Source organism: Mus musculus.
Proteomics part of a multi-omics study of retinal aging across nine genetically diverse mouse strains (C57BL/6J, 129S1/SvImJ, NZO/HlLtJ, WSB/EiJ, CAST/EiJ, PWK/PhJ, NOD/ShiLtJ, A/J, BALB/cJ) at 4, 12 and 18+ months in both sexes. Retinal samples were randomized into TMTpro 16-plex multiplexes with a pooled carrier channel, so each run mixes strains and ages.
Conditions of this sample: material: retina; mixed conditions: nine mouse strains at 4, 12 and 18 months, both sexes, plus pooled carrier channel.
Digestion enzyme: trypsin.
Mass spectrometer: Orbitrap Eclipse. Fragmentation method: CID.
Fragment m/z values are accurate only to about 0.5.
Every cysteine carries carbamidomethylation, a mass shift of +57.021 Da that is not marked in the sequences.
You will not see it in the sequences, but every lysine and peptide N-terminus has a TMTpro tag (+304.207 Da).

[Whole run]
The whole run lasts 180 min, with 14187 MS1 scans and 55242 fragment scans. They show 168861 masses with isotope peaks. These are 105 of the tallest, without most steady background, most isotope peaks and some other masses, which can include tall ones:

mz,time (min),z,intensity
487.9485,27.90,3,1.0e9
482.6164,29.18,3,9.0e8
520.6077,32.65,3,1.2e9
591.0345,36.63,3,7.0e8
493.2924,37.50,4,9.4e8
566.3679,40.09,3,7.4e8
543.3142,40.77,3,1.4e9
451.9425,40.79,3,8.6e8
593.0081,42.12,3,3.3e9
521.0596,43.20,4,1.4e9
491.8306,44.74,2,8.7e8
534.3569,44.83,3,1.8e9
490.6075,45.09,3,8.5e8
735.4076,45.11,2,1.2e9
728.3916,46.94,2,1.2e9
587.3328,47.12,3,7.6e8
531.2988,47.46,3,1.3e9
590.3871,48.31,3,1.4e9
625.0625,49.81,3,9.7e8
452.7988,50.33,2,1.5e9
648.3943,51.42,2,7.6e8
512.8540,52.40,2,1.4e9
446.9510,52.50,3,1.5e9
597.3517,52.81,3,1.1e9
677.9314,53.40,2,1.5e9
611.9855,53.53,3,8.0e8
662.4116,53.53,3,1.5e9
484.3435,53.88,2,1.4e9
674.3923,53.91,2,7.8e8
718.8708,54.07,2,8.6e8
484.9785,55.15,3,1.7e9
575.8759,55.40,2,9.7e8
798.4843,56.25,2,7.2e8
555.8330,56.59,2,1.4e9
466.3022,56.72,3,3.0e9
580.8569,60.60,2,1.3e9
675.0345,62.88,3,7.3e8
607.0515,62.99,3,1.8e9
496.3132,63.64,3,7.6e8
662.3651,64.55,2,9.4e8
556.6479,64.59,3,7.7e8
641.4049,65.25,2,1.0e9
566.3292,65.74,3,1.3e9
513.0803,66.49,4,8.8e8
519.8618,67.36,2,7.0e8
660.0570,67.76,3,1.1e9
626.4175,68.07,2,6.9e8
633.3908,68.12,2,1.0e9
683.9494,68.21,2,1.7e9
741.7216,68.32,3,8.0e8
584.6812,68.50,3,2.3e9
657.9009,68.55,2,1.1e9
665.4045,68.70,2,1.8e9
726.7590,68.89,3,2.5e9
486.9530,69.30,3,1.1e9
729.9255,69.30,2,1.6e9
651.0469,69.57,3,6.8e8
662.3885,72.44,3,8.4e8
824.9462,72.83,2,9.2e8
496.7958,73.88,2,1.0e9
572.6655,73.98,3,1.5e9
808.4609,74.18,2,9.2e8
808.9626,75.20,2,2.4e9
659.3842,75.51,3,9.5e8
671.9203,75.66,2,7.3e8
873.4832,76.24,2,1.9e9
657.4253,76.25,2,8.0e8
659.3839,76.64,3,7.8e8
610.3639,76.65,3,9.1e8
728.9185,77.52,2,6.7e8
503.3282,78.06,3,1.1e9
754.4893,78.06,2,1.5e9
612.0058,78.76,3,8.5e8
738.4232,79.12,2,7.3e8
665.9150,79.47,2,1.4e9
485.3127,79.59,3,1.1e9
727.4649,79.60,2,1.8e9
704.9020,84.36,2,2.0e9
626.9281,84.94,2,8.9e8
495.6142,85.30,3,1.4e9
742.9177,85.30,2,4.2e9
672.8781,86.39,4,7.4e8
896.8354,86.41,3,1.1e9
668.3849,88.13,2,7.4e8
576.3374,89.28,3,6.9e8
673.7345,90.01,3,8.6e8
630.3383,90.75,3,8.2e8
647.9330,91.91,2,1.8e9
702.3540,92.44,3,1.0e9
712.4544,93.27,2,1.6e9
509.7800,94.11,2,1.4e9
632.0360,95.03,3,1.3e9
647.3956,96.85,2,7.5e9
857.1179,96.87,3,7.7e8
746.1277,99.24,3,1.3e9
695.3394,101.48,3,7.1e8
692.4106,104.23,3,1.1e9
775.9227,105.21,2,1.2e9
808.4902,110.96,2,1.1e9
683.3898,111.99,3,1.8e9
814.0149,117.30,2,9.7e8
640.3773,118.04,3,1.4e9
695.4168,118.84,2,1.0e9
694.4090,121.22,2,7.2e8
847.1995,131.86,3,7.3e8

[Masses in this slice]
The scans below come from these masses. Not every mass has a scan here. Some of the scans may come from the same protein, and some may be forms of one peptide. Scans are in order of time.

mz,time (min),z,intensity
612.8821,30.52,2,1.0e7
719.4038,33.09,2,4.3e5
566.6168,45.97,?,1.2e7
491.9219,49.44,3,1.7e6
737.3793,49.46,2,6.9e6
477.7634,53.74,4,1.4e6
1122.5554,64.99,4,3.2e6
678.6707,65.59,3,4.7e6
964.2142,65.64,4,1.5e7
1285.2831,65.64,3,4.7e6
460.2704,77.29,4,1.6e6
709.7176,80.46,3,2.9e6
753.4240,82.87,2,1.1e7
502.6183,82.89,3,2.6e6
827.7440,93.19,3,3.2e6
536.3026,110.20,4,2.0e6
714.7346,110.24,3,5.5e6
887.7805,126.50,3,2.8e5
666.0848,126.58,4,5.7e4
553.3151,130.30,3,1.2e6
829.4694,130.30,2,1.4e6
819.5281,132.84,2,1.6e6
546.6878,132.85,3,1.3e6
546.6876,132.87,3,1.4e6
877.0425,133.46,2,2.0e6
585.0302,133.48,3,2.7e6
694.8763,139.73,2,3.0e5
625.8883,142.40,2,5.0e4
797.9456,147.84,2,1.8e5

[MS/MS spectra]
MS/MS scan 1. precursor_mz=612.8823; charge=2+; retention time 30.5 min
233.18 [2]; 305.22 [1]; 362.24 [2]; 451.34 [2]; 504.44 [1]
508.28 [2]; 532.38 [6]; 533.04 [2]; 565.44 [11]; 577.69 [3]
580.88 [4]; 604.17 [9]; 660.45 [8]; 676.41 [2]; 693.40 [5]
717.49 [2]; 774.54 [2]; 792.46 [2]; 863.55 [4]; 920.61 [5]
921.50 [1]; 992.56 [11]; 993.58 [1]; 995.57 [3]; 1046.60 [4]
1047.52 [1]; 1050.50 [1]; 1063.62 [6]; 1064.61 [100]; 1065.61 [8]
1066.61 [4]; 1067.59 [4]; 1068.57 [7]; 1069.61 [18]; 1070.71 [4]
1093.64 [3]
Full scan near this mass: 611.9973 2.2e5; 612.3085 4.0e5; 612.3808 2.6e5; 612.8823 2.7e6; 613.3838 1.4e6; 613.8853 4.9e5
Peak identities: y1 = 451.34, y2 = 508.28, y3 = 565.44, y5 = 693.40, y7 = 863.55, b1 = 362.24, b3 = 532.38, b5 = 660.45, b6 = 717.49, b7 = 774.54, y5-NH3 = 676.41, prec-H2O^2 = 604.17
Possible sequences: {"GVAGAGGK": "confident"}

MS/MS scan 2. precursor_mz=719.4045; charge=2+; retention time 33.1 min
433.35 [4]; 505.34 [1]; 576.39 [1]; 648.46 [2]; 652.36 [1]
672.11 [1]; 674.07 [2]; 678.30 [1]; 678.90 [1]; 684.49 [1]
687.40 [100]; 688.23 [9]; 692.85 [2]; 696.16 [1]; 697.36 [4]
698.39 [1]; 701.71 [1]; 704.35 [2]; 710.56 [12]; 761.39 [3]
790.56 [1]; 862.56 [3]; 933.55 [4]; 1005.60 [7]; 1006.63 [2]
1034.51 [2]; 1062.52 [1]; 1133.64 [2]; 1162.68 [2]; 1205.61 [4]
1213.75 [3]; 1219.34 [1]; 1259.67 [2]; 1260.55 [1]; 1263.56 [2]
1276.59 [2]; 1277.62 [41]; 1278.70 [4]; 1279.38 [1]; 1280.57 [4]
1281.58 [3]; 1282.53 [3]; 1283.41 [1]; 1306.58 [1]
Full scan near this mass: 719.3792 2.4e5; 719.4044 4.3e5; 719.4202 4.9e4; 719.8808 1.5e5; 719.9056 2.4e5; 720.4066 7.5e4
Peak identities: y4 = 505.34, y9 = 1005.60, b1 = 433.35, b3 = 648.46, b4 = 761.39, b5 = 862.56, b6 = 933.55, b8 = 1162.68, prec-H2O^2 = 710.56
Possible sequences: {"QSQLTATQTR": "fairly confident"}

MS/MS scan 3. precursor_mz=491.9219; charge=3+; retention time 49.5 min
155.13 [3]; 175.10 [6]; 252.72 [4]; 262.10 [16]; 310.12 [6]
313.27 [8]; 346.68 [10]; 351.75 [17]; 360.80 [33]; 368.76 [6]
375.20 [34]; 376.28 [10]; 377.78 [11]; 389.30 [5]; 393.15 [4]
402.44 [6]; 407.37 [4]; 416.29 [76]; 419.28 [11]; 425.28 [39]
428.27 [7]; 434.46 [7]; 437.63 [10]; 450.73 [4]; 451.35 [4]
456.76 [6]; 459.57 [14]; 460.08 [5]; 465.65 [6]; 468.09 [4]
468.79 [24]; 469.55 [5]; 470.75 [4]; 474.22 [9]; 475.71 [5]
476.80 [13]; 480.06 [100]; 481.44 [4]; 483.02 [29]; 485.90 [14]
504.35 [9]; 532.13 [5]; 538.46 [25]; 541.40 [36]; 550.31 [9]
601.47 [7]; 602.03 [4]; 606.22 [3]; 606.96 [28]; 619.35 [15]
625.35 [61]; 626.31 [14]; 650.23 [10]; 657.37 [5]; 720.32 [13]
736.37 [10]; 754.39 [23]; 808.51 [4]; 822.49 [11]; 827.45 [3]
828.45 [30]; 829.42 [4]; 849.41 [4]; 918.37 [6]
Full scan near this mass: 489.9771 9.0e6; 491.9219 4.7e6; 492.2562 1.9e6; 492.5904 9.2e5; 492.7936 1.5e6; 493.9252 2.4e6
Peak identities: y1 = 175.10, y2 = 262.10, y3 = 375.20, y5 = 625.35, y5^2 = 313.27, y6 = 754.39, y6^2 = 377.78, y7^2 = 428.27, b2 = 504.35, b3 = 619.35, b4 = 720.32, b4^2 = 360.80, b5 = 849.41, b5^2 = 425.28, b6^2 = 468.79, b8^2 = 606.96, b9^2 = 650.23, y6-H2O = 736.37, y7-H2O^2 = 419.28, y8-H2O^2 = 476.80, b5-H2O^2 = 416.29, b7-H2O^2 = 541.40, y5 iso1 = 626.31
Possible sequences: {"AQDTESYLSR": "confident"}

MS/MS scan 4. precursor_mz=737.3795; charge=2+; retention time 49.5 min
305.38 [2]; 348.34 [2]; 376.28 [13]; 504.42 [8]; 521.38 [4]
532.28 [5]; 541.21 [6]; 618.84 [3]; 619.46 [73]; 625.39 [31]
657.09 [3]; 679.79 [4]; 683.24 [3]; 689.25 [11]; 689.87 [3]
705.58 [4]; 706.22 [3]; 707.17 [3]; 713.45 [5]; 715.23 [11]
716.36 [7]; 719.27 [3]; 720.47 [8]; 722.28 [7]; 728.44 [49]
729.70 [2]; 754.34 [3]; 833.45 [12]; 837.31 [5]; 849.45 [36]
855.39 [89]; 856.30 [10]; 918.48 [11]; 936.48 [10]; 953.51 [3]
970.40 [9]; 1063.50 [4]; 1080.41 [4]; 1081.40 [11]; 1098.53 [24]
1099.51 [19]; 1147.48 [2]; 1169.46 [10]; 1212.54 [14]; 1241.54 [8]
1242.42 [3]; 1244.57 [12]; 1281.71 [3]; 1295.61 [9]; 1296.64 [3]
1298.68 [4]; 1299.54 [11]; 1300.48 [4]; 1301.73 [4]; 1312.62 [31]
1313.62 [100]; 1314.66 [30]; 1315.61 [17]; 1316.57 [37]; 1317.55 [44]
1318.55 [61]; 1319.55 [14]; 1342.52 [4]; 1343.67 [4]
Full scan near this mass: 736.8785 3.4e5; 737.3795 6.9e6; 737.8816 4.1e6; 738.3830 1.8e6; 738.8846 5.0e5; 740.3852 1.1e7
The same neutral mass as scan 3, in a different charge state and at about the same time. The peaks in common include scan 3's b2, b3, b4, b5, y5 and y6.
Peak identities: y5 = 625.39, y6 = 754.34, y7 = 855.39, y8 = 970.40, y9 = 1098.53, b1 = 376.28, b2 = 504.42, b3 = 619.46, b4 = 720.47, b5 = 849.45, b6 = 936.48, b8 = 1212.54, b9 = 1299.54, y4-NH3 = 521.38, y8-NH3 = 953.51, b6-H2O = 918.48, b9-H2O = 1281.71, a1 = 348.34, y9-NH3 or b7-H2O = 1081.40, prec-H2O^2 = 728.44, y7 iso1 = 856.30, b9 iso1 = 1300.48
Possible sequences: {"AQDTESYLSR": "confident"}

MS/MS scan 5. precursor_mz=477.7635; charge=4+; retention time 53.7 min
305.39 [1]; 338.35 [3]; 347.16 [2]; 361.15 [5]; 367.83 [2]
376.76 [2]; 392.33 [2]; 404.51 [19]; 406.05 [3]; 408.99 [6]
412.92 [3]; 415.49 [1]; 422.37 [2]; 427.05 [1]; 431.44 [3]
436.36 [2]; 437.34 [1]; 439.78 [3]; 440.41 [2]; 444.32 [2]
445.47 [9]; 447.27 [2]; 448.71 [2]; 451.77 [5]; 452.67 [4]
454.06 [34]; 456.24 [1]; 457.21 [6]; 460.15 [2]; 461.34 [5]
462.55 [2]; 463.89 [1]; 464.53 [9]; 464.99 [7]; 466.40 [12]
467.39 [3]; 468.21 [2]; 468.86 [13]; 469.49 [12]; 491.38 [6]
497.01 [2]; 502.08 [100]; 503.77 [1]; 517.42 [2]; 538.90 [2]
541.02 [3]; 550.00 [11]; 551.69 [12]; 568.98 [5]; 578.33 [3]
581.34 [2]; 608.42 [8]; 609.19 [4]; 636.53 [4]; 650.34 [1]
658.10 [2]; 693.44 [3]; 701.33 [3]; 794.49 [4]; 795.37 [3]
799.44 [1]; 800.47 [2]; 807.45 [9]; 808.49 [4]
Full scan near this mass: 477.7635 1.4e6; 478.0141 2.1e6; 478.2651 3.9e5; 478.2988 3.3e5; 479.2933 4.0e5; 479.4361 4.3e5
Peak identities: y5^2 = 466.40, y6^2 = 502.08, y7^2 = 551.69, y8^2 = 608.42, b2 = 491.38, b3 = 578.33, b4 = 693.44, b5 = 807.45, b6^2 = 454.06, b1 or b5^2 = 404.51, b5 iso1 = 808.49
Possible sequences: {"VSSDNVADLHDK": "confident"}

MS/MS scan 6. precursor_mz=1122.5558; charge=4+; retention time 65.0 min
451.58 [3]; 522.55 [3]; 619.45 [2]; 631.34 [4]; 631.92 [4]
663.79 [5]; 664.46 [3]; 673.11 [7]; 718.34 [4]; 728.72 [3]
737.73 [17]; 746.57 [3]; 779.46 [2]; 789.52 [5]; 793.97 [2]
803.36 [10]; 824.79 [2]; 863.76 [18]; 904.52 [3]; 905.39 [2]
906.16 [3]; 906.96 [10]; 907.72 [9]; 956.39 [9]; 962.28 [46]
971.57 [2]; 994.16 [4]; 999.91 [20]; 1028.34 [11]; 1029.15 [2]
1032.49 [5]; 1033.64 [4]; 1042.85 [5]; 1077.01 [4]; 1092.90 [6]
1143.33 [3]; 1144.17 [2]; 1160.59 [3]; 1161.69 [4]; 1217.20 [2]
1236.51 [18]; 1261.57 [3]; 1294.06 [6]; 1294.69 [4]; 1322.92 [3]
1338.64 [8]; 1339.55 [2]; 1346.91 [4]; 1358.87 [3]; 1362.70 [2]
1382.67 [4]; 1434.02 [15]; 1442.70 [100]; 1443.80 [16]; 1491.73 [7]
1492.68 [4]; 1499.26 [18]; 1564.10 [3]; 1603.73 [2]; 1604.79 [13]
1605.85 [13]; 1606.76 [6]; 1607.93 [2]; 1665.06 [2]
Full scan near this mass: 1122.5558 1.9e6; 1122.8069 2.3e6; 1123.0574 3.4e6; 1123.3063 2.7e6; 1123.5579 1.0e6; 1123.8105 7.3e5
Peak identities: y2 = 522.55, y8^2 = 779.46, y10^2 = 863.76, y11^2 = 906.96, y17^2 = 1236.51, y21^2 = 1442.70, y21^3 = 962.28, b3 = 619.45, b4 = 718.34, b5 = 789.52, b6 = 904.52, b7 = 1032.49, b8 = 1160.59, b9 = 1261.57, b10 = 1362.70, b11 = 1491.73, b12 = 1604.79, b20^2 = 1217.20, y21-NH3^2 = 1434.02, b16-H2O^2 or y22^3 = 999.91, y13^2 or b17-H2O^2 = 1028.34, b7 iso1 = 1033.64, b11 iso1 = 1492.68, b12 iso1 = 1605.85
Possible sequences: {"QADVADQQTTELPAEN(+0.98)GETENQSPASEEEKEAK": "leaning", "QADVADQQTTELPAENGETEN(+0.98)QSPASEEEKEAK": "doubtful"}
Localization is not certain.

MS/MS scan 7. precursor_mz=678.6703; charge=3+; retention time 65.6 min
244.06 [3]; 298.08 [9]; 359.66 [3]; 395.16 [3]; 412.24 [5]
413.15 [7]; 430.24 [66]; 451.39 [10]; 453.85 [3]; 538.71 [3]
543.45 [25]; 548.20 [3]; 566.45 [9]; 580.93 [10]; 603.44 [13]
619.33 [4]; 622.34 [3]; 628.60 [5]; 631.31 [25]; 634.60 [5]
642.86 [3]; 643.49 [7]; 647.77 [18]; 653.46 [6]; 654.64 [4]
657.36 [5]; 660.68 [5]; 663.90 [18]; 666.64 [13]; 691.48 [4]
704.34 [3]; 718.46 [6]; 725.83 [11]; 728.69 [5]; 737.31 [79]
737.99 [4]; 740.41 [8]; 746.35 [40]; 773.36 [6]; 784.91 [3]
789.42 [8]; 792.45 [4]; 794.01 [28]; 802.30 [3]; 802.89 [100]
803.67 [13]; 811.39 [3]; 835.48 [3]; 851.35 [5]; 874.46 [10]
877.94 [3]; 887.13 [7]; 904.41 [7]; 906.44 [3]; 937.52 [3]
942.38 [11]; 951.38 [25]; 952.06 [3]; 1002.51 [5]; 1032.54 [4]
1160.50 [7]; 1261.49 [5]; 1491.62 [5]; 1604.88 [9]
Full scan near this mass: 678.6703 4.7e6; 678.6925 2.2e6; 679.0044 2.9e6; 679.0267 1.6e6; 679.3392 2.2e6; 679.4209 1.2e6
Peak identities: y4 = 430.24, y5 = 543.45, y7 = 773.36, y8 = 874.46, y9 = 1002.51, b3 = 619.33, b4 = 718.46, b5 = 789.42, b6 = 904.41, b7 = 1032.54, b8 = 1160.50, b8^2 = 580.93, b9^2 = 631.31, b11 = 1491.62, b11^2 = 746.35, b12 = 1604.88, b12^2 = 802.89, b14^2 = 887.13, b15^2 = 951.38, y2-H2O = 244.06, y4-H2O = 412.24, y4-NH3 = 413.15, b9-H2O^2 = 622.34, b11-H2O^2 = 737.31, b12-H2O^2 = 794.01, b14-H2O^2 = 877.94, b15-H2O^2 = 942.38
Possible sequences: {"QADVADQQTTELPAEN": "confident"}

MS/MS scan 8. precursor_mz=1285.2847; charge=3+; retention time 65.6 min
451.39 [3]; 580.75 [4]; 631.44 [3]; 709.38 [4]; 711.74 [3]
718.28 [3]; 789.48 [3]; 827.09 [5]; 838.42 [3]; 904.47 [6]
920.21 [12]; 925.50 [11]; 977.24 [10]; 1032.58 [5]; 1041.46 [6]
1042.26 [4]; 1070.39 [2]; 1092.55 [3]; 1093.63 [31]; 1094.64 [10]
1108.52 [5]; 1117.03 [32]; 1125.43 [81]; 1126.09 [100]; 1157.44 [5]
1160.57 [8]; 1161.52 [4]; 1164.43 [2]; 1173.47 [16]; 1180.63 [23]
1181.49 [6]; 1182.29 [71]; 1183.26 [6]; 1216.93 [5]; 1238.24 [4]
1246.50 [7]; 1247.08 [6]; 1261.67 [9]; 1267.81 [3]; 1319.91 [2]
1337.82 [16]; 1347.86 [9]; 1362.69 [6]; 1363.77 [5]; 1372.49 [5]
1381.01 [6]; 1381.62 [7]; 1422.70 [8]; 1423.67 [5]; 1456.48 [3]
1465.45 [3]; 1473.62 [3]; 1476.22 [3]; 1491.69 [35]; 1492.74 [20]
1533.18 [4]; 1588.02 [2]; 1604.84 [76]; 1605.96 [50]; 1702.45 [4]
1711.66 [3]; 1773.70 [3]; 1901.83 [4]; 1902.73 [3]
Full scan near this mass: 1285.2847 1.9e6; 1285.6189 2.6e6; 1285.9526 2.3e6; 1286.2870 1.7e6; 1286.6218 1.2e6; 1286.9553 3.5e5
Relative to scan 7, the neutral mass is about 1819.84 Da heavier. The peaks in common include scan 7's b4, b5, b6, b7, b8, b11 and b12.
Peak identities: y1 = 451.39, y3 = 709.38, y4 = 838.42, y5 = 925.50, y7 = 1093.63, y8 = 1180.63, y10 = 1422.70, y12^2 = 827.09, y14^2 = 920.21, y15^2 = 977.24, y16^2 = 1041.46, y18^2 = 1125.43, y19^2 = 1182.29, y20^2 = 1247.08, y22^2 = 1347.86, y25^2 = 1533.18, b4 = 718.28, b5 = 789.48, b6 = 904.47, b7 = 1032.58, b8 = 1160.57, b9 = 1261.67, b10 = 1362.69, b11 = 1491.69, b12 = 1604.84, b15 = 1901.83, b22^2 = 1337.82, b25^2 = 1465.45, b18-H2O^2 = 1092.55, y19-NH3^2 or y19-H2O^2 = 1173.47, y7 iso1 = 1094.64, b8 iso1 = 1161.52, y8 iso1 = 1181.49, b10 iso1 = 1363.77, y10 iso1 = 1423.67, b11 iso1 = 1492.74, b12 iso1 = 1605.96, b15 iso1 = 1902.73
Possible sequences: {"QADVADQQTTELPAENGETENQSPASEEEK": "confident"}

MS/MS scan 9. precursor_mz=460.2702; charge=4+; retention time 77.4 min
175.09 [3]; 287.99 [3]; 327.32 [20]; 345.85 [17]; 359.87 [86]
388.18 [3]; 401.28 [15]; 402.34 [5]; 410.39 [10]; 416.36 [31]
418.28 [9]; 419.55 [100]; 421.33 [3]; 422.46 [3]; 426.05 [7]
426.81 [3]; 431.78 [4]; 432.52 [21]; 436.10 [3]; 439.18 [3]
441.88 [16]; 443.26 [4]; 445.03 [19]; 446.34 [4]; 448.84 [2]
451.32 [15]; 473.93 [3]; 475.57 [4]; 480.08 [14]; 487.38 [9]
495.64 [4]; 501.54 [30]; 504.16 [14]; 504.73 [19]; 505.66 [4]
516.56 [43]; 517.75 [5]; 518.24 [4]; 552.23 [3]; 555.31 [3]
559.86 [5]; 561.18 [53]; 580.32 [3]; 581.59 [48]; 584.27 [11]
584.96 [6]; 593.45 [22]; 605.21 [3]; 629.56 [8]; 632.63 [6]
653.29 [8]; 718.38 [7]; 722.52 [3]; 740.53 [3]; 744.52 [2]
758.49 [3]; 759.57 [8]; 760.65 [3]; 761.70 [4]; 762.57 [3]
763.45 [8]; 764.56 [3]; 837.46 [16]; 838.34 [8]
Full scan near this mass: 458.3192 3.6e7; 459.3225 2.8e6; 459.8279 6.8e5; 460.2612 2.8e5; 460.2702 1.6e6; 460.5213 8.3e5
Peak identities: y1 = 175.09, y3 = 401.28, y5^2 = 327.32, y6 = 740.53, y7 = 837.46, y7^2 = 419.55, y9^2 = 504.73, y10^2 = 561.18, b1 = 418.28, b3 = 718.38, b3^2 = 359.87, b4^2 = 416.36, b5^2 = 445.03, b6^2 = 501.54, b8^2 = 593.45, b9^3 = 441.88, b10^3 = 480.08, y7-H2O^2 = 410.39, b8-H2O^2 = 584.27, y3 iso1 = 402.34, y7 iso1 = 838.34
Possible sequences: {"LYHLGIPSHDLLR": "confident"}

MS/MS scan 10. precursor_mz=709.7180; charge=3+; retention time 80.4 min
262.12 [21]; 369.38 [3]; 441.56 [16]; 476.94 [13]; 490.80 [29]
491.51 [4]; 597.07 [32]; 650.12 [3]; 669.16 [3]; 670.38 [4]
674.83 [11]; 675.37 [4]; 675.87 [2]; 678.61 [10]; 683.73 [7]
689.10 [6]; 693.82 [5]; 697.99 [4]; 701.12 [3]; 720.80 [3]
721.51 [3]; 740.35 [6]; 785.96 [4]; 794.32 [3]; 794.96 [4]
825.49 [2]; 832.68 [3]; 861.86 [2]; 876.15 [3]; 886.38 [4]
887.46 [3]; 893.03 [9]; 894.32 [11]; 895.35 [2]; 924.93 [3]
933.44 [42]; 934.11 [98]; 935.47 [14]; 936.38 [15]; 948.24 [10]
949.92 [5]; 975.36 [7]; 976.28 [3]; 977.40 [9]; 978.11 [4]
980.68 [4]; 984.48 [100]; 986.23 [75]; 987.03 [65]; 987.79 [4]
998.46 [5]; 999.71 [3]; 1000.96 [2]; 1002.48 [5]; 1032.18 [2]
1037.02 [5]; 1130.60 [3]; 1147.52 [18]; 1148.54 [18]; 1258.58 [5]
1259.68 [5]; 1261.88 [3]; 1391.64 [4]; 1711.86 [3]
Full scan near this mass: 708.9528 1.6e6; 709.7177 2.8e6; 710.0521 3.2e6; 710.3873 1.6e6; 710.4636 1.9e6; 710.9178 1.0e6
Peak identities: y2 = 262.12, y7 = 935.47, y9 = 1147.52, b1^2 = 369.38, b3^2 = 441.56, b4 = 980.68, b4^2 = 490.80, b6^2 = 597.07, b10^2 = 876.15, b11^2 = 933.44, b12^2 = 977.40
Possible sequences: {"KGSVPDFTFYDSR": "confident"}

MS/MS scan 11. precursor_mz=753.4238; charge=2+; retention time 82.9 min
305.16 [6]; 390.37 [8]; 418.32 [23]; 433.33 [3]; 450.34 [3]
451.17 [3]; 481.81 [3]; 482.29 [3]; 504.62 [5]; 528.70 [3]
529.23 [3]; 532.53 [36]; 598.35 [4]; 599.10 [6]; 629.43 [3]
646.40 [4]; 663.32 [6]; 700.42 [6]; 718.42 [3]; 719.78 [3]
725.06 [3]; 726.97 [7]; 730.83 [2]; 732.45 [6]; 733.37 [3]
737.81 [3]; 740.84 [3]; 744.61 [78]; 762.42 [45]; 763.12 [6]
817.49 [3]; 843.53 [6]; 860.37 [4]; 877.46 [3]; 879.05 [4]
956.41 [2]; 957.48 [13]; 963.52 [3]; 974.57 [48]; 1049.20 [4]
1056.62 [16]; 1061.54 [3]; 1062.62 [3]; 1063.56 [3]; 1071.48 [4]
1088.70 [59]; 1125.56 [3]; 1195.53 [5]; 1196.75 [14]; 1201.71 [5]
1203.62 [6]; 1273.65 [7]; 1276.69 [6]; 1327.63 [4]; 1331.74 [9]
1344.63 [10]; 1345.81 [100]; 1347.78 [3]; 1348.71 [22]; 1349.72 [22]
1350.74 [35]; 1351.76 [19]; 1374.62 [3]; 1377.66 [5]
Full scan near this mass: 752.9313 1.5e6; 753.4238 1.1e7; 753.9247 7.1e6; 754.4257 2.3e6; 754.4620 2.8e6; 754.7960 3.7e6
Peak identities: y3 = 450.34, y5 = 663.32, y6 = 762.42, y7 = 877.46, y8 = 974.57, y9 = 1088.70, b1 = 418.32, b2 = 532.53, b3 = 629.43, b5 = 843.53, b7 = 1056.62, b8 = 1203.62, b9 = 1331.74, y3-NH3 = 433.33, y5-NH3 = 646.40, y7-NH3 = 860.37, y9-NH3 = 1071.48, a1 = 390.37, b6 or y8-NH3 = 957.48, prec-H2O^2 = 744.61
Possible sequences: {"LNPDVNVFQR": "confident"}

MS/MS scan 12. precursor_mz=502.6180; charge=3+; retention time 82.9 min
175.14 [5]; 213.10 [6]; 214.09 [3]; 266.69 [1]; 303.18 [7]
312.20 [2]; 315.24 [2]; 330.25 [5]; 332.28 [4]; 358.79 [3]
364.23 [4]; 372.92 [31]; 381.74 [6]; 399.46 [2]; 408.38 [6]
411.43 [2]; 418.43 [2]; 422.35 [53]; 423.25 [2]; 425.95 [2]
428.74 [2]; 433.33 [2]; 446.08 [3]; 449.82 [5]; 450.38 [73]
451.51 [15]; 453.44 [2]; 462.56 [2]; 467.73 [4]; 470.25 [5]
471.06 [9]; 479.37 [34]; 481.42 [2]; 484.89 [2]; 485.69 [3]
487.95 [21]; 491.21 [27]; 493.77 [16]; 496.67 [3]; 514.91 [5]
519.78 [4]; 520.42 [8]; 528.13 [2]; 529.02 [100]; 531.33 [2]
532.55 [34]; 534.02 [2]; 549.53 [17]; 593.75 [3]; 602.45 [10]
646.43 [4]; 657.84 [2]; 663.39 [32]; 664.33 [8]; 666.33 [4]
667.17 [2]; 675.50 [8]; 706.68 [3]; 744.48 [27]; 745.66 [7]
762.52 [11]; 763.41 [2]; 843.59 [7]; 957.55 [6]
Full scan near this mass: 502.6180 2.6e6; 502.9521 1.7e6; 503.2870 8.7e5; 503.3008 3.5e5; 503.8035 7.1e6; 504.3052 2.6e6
The same neutral mass as scan 11, at another charge and at about the same time. The peaks in common include that scan's b1, b2, b5, y3, y5 and y6.
Peak identities: y1 = 175.14, y2 = 303.18, y3 = 450.38, y4 = 549.53, y5 = 663.39, y5^2 = 332.28, y6 = 762.52, y6^2 = 381.74, y8^2 = 487.95, b1 = 418.43, b2 = 532.55, b4 = 744.48, b5 = 843.59, b5^2 = 422.35, b6^2 = 479.37, b7^2 = 529.02, b8^2 = 602.45, y5-NH3 = 646.43, b4^2 or y6-H2O^2 = 372.92, y3 iso1 = 451.51, y5 iso1 = 664.33, b4 iso1 = 745.66, y6 iso1 = 763.41
Possible sequences: {"LNPDVNVFQR": "confident"}

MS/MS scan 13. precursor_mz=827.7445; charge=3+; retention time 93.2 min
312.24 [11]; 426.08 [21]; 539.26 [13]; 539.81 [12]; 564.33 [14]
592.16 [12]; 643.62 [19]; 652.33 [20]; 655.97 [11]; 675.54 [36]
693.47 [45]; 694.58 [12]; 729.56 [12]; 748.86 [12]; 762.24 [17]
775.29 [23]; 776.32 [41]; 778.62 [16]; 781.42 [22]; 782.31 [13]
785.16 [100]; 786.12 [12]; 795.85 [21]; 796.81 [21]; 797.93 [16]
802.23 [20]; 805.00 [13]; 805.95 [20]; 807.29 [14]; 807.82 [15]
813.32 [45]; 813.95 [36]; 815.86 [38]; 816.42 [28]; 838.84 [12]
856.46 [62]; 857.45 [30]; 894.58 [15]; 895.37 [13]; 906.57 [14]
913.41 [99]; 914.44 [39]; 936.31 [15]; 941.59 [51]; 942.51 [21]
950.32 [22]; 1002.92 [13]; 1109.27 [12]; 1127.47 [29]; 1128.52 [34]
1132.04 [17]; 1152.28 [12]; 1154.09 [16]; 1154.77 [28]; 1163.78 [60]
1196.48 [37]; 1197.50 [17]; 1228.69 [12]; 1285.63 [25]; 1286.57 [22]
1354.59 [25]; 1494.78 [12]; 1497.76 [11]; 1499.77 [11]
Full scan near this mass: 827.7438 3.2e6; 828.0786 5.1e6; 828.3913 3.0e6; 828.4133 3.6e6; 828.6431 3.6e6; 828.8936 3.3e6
Peak identities: y2 = 312.24, y3 = 426.08, y4 = 539.26, y5 = 652.33, y6 = 781.42, y7 = 941.59, y8 = 1127.47, y9 = 1228.69, y10 = 1285.63, y10^2 = 643.62, y13^2 = 785.16, y14^2 = 813.32, b3 = 592.16, b4 = 693.47, b5 = 856.46, b6 = 913.41, b9 = 1196.48, b11 = 1354.59, b18^2 = 1154.09, b4-H2O = 675.54, b14-H2O^2 = 906.57, a3 or y8^2 = 564.33, b4 iso1 = 694.58, y6 iso1 = 782.31, b5 iso1 = 857.45, b6 iso1 = 914.44, y7 iso1 = 942.51, b9 iso1 = 1197.50, y10 iso1 = 1286.57
Possible sequences: {"SSLTYGPGEGTWCELLNHR": "confident"}

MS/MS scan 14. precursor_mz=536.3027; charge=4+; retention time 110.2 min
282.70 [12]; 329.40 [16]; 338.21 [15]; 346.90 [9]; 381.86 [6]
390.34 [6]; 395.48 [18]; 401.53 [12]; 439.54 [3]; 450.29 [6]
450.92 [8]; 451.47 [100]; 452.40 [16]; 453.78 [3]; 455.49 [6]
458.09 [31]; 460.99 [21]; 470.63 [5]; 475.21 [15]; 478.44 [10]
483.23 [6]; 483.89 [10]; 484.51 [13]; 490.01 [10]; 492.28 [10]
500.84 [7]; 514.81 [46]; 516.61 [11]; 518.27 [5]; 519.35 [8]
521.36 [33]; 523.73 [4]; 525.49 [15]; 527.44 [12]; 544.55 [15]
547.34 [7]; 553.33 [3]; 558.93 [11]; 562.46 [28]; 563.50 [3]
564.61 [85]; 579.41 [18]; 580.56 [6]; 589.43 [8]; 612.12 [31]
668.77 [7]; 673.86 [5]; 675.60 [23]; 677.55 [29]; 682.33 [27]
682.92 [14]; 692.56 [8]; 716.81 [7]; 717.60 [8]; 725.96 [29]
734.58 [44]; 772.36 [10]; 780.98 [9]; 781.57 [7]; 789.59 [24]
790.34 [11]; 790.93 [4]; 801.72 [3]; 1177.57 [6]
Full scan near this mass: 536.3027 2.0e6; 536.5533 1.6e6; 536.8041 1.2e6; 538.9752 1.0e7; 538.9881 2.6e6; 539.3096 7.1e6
Peak identities: y1 = 451.47, y2 = 564.61, y3 = 692.56, y3^2 = 346.90, y4^2 = 390.34, y6^2 = 547.34, y7^2 = 612.12, y8^2 = 677.55, y9^2 = 734.58, y10^2 = 790.93, b3 = 562.46, b4 = 675.60, b5 = 789.59, b5^2 = 395.48, b6^2 = 460.99, b7^2 = 525.49, b8^2 = 589.43, b9^2 = 682.33, b11^2 = 790.34, b3-H2O = 544.55, b7-H2O^2 = 516.61, b11-H2O^2 = 780.98, y1 iso1 = 452.40, b3 iso1 = 563.50
Possible sequences: {"GISLNMEQWSQLK": "confident"}

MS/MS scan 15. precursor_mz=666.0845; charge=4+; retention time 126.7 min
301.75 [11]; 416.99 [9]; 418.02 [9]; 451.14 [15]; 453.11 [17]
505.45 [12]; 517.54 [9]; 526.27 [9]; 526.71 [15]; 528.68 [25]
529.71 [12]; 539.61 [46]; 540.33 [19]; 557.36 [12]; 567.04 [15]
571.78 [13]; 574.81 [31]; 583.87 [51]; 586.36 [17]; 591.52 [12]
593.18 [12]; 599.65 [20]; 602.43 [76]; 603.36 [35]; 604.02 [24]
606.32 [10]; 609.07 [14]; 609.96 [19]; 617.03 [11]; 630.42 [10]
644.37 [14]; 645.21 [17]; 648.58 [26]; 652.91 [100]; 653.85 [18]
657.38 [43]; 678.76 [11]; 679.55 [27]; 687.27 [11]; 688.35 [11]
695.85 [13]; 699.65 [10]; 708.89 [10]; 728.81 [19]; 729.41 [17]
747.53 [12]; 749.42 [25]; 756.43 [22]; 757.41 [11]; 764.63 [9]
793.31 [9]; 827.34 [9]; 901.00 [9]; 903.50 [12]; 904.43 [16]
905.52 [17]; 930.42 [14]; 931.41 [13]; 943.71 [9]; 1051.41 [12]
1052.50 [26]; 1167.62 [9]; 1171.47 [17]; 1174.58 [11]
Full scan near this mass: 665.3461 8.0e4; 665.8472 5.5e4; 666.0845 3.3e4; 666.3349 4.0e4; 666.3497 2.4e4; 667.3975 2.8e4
Peak identities: y5 = 602.43, y6 = 749.42, y10 = 1171.47, y10^2 = 586.36, y12^2 = 679.55, y13^2 = 728.81, y14^2 = 793.31, b5 = 930.42, b6^2 = 539.61, b8^2 = 652.91, b2 or y4 = 505.45, y5 iso1 = 603.36
Possible sequences: {"TVYFDFQVGEDPPLFPSENR": "confident"}

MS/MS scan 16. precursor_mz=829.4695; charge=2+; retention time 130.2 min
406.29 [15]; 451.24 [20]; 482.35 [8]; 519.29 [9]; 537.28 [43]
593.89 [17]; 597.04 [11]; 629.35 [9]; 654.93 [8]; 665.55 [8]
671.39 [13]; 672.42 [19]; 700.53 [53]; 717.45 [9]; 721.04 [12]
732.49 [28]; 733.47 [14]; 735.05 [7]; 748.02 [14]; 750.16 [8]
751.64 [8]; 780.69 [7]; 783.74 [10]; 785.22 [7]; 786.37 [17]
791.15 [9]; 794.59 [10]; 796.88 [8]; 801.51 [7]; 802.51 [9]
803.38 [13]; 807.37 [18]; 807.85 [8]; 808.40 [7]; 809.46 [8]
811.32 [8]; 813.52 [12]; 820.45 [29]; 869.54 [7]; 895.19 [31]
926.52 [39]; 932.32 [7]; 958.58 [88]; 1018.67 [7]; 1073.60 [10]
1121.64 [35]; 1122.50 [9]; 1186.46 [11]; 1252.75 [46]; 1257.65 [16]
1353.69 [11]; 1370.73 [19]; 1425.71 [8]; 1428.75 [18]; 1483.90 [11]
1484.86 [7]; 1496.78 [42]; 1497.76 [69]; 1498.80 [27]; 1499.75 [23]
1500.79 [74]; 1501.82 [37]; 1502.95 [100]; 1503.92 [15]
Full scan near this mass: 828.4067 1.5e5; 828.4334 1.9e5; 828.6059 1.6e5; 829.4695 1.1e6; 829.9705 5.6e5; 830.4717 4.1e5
Peak identities: y6 = 732.49, y8 = 958.58, y9 = 1121.64, y10 = 1252.75, b1 = 406.29, b2 = 537.28, b3 = 700.53, b5 = 926.52, b6 = 1073.60, b8 = 1257.65, b9 = 1370.73, b10 = 1483.90, b2-H2O = 519.29, a3 = 672.42, prec-H2O^2 = 820.45, y6 iso1 = 733.47, y9 iso1 = 1122.50, b10 iso1 = 1484.86
Possible sequences: {"TMYPEFLALLR": "confident"}

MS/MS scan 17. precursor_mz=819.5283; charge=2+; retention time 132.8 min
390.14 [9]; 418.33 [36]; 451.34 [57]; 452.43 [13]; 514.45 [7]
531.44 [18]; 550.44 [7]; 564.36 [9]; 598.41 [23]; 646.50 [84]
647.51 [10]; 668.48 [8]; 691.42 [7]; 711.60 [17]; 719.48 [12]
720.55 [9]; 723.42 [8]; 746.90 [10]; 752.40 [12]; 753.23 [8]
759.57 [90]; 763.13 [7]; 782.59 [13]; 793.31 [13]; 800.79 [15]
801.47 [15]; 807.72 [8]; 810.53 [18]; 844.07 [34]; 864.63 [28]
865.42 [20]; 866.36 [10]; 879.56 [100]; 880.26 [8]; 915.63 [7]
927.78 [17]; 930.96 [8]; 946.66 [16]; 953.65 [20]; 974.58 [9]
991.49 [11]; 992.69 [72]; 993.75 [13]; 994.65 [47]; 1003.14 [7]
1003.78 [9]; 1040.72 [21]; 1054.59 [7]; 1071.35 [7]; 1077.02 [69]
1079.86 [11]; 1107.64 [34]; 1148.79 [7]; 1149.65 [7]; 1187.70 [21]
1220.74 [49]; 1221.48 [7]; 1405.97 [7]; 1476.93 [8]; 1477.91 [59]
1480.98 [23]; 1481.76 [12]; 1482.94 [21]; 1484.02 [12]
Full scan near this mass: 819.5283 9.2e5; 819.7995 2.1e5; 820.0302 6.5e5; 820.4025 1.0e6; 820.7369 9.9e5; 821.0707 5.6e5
Peak identities: y1 = 451.34, y2 = 598.41, y3 = 711.60, y4 = 782.59, y5 = 879.56, y6 = 992.69, y7 = 1107.64, y8 = 1220.74, b1 = 418.33, b2 = 531.44, b3 = 646.50, b4 = 759.57, b7 = 1040.72, b8 = 1187.70, b2-NH3 = 514.45, prec-H2O^2 = 810.53, y1 iso1 = 452.43, b3 iso1 = 647.51, y6 iso1 = 993.75
Possible sequences: {"IIDLPALFK": "confident"}

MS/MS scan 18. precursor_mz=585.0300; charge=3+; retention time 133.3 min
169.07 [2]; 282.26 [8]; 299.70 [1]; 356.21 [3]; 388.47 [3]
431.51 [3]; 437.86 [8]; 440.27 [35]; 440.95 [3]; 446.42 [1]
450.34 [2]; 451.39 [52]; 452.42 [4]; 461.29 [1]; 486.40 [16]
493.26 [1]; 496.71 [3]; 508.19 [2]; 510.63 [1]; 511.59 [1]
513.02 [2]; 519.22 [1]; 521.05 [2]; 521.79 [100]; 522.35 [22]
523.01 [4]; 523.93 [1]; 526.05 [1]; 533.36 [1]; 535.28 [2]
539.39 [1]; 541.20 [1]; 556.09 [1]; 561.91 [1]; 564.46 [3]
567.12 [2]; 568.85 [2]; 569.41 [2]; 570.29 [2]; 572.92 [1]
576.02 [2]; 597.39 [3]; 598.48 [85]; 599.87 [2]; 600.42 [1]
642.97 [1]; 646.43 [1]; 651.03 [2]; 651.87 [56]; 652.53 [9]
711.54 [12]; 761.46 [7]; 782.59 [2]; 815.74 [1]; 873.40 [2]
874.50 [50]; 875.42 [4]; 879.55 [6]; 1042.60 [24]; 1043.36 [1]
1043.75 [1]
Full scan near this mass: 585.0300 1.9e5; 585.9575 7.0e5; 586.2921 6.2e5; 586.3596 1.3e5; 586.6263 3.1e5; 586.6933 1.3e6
Relative to scan 17, this peptide measures about 115.03 Da heavier. Shared peaks include scan 17's y1, y2, y3, y4 and y5. Shifted by that mass: that scan's b3 to 761.46 (b4 here), b4 to 874.50 (b5 here).
Peak identities: y1 = 451.39, y2 = 598.48, y3 = 711.54, y3^2 = 356.21, y4 = 782.59, y5 = 879.55, y5^2 = 440.27, y6^2 = 496.71, b4 = 761.46, b5 = 874.50, b5^2 = 437.86, b6^2 = 486.40, b7 = 1042.60, b7^2 = 521.79, b9^2 = 651.87, y1 iso1 = 452.42, b5 iso1 = 875.42
Possible sequences: {"DIIDLPALFK": "confident"}

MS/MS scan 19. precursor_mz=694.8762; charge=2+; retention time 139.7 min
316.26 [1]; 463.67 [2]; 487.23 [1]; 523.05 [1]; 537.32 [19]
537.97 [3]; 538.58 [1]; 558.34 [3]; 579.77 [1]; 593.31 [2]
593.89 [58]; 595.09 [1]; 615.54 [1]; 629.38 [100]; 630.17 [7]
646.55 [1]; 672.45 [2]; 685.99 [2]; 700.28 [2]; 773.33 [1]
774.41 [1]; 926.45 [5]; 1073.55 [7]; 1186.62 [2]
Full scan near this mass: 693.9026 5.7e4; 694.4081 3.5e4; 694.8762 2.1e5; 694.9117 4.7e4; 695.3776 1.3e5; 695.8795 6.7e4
Relative to scan 16, the neutral mass is about 269.19 Da lighter. Recurring here: that scan's b2, b3, b5 and b6.
Peak identities: y3 = 316.26, b2 = 537.32, b3 = 700.28, b5 = 926.45, b6 = 1073.55, b7 = 1186.62, prec-H2O^2 = 685.99
Possible sequences: {"TMYPEFLAL": "fairly confident"}

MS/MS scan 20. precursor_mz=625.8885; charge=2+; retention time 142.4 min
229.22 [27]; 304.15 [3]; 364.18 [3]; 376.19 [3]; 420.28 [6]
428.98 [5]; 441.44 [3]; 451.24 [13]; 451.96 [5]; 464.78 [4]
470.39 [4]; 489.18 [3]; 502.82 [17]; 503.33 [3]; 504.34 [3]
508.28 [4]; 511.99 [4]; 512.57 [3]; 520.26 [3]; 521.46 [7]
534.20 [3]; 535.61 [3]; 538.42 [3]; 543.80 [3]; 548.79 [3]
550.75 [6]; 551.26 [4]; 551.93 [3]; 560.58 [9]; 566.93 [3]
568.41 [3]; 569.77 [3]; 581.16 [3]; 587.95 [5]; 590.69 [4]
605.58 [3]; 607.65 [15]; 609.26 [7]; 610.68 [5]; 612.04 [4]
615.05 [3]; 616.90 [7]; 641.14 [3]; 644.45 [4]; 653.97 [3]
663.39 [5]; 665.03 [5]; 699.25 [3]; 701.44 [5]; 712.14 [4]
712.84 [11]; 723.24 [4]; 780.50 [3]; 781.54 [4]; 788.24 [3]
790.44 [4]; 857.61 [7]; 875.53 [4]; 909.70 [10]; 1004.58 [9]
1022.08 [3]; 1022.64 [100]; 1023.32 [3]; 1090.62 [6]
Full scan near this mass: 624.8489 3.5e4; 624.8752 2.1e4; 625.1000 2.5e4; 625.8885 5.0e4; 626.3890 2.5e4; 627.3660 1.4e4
Peak identities: y2 = 229.22, y3 = 376.19, y6 = 607.65, b3 = 644.45, b4 = 701.44, b6 = 875.53, b7 = 1022.64, b6-H2O = 857.61, b7-H2O = 1004.58, a2 = 503.33
Possible sequences: {"ILIGSSFPL": "confident"}

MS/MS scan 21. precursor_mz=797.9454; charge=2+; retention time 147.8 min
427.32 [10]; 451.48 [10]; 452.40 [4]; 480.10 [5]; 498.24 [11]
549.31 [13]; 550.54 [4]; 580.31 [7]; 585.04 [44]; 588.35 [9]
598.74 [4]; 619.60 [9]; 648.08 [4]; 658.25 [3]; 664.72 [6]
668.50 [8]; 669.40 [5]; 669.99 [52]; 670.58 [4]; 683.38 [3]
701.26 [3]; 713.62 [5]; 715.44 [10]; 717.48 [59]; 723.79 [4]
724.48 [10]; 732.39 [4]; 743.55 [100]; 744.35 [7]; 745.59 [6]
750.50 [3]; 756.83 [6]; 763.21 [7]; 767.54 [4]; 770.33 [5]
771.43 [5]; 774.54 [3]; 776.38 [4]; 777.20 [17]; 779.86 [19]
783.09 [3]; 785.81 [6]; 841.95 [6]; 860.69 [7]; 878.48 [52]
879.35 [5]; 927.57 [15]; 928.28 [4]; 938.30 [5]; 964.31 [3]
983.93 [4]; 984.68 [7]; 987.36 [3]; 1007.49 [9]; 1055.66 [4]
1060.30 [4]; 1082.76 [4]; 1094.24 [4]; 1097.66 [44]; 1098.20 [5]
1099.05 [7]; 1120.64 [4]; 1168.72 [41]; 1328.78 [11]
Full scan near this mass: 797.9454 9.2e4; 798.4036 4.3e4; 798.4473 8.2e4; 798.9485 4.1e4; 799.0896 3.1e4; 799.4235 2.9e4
Peak identities: y3 = 427.32, y4 = 498.24, y6 = 668.50, y8 = 878.48, y9 = 1007.49, y10 = 1120.64, b3 = 588.35, b4 = 717.48, b6 = 927.57, b7 = 984.68, b8 = 1097.66, b9 = 1168.72, b10 = 1328.78, y8 iso1 = 879.35
Possible sequences: {"GLLEPLGLACTF": "confident"}

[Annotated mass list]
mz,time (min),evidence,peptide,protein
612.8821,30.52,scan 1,GVAGAGGK,Eln
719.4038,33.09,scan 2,QSQLTATQTR,Prpf8
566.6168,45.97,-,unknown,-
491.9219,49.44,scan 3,AQDTESYLSR,Ctbp2 (or a close relative)
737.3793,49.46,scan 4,AQDTESYLSR,Ctbp2 (or a close relative)
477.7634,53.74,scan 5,VSSDNVADLHDK,Psmb5
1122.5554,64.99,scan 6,QADVADQQTTELPAEN(+0.98)GETENQSPASEEEKEAK (uncertain),"Hmgn1, if the peptide is right"
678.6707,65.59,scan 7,QADVADQQTTELPAEN,Hmgn1
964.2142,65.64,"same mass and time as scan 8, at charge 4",QADVADQQTTELPAENGETENQSPASEEEK,Hmgn1
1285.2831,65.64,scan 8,QADVADQQTTELPAENGETENQSPASEEEK,Hmgn1
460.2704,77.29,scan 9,LYHLGIPSHDLLR,Samd11
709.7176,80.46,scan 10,KGSVPDFTFYDSR,Ctbp2 (or a close relative)
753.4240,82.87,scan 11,LNPDVNVFQR,Atp6v0a1
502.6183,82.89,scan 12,LNPDVNVFQR,Atp6v0a1
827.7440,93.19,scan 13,SSLTYGPGEGTWCELLNHR,Ctbp2 (or a close relative)
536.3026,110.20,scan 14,GISLNMEQWSQLK,Sub1
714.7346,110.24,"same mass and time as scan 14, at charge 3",GISLNMEQWSQLK,Sub1
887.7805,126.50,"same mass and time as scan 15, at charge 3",TVYFDFQVGEDPPLFPSENR,Tmed7
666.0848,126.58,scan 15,TVYFDFQVGEDPPLFPSENR,Tmed7
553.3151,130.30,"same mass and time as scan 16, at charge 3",TMYPEFLALLR,Ctbp2
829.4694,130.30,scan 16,TMYPEFLALLR,Ctbp2
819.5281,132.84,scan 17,IIDLPALFK,Padi2
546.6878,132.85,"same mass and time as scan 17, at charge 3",IIDLPALFK,Padi2
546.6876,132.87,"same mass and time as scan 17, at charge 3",IIDLPALFK,Padi2
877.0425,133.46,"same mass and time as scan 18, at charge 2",DIIDLPALFK,Padi2
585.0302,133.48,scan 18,DIIDLPALFK,Padi2
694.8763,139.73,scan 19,TMYPEFLAL,Ctbp2
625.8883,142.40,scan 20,ILIGSSFPL,Padi2
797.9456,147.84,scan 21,GLLEPLGLACTF,Padi2

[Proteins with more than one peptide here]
- Scans 3, 4, 10, 13, 16 and 19: 5 peptides of Isoform 2 of C-terminal-binding protein 2 (Ctbp2, P56546-2). These scans cover residues 36-64, 75-87 and 282-292 of its 988 residues. 3 of the peptides could also come from a close relative.
- Scans 7 and 8: 2 peptides of Non-histone chromosomal protein HMG-14 (Hmgn1, P18608). These scans cover residues 62-91 of its 96 residues. Scan 6 may belong here too.
- Scans 17, 18, 20 and 21: 4 peptides of Protein-arginine deiminase type-2 (Padi2, Q08642). These scans cover residues 437-445, 573-582 and 628-639 of its 673 residues.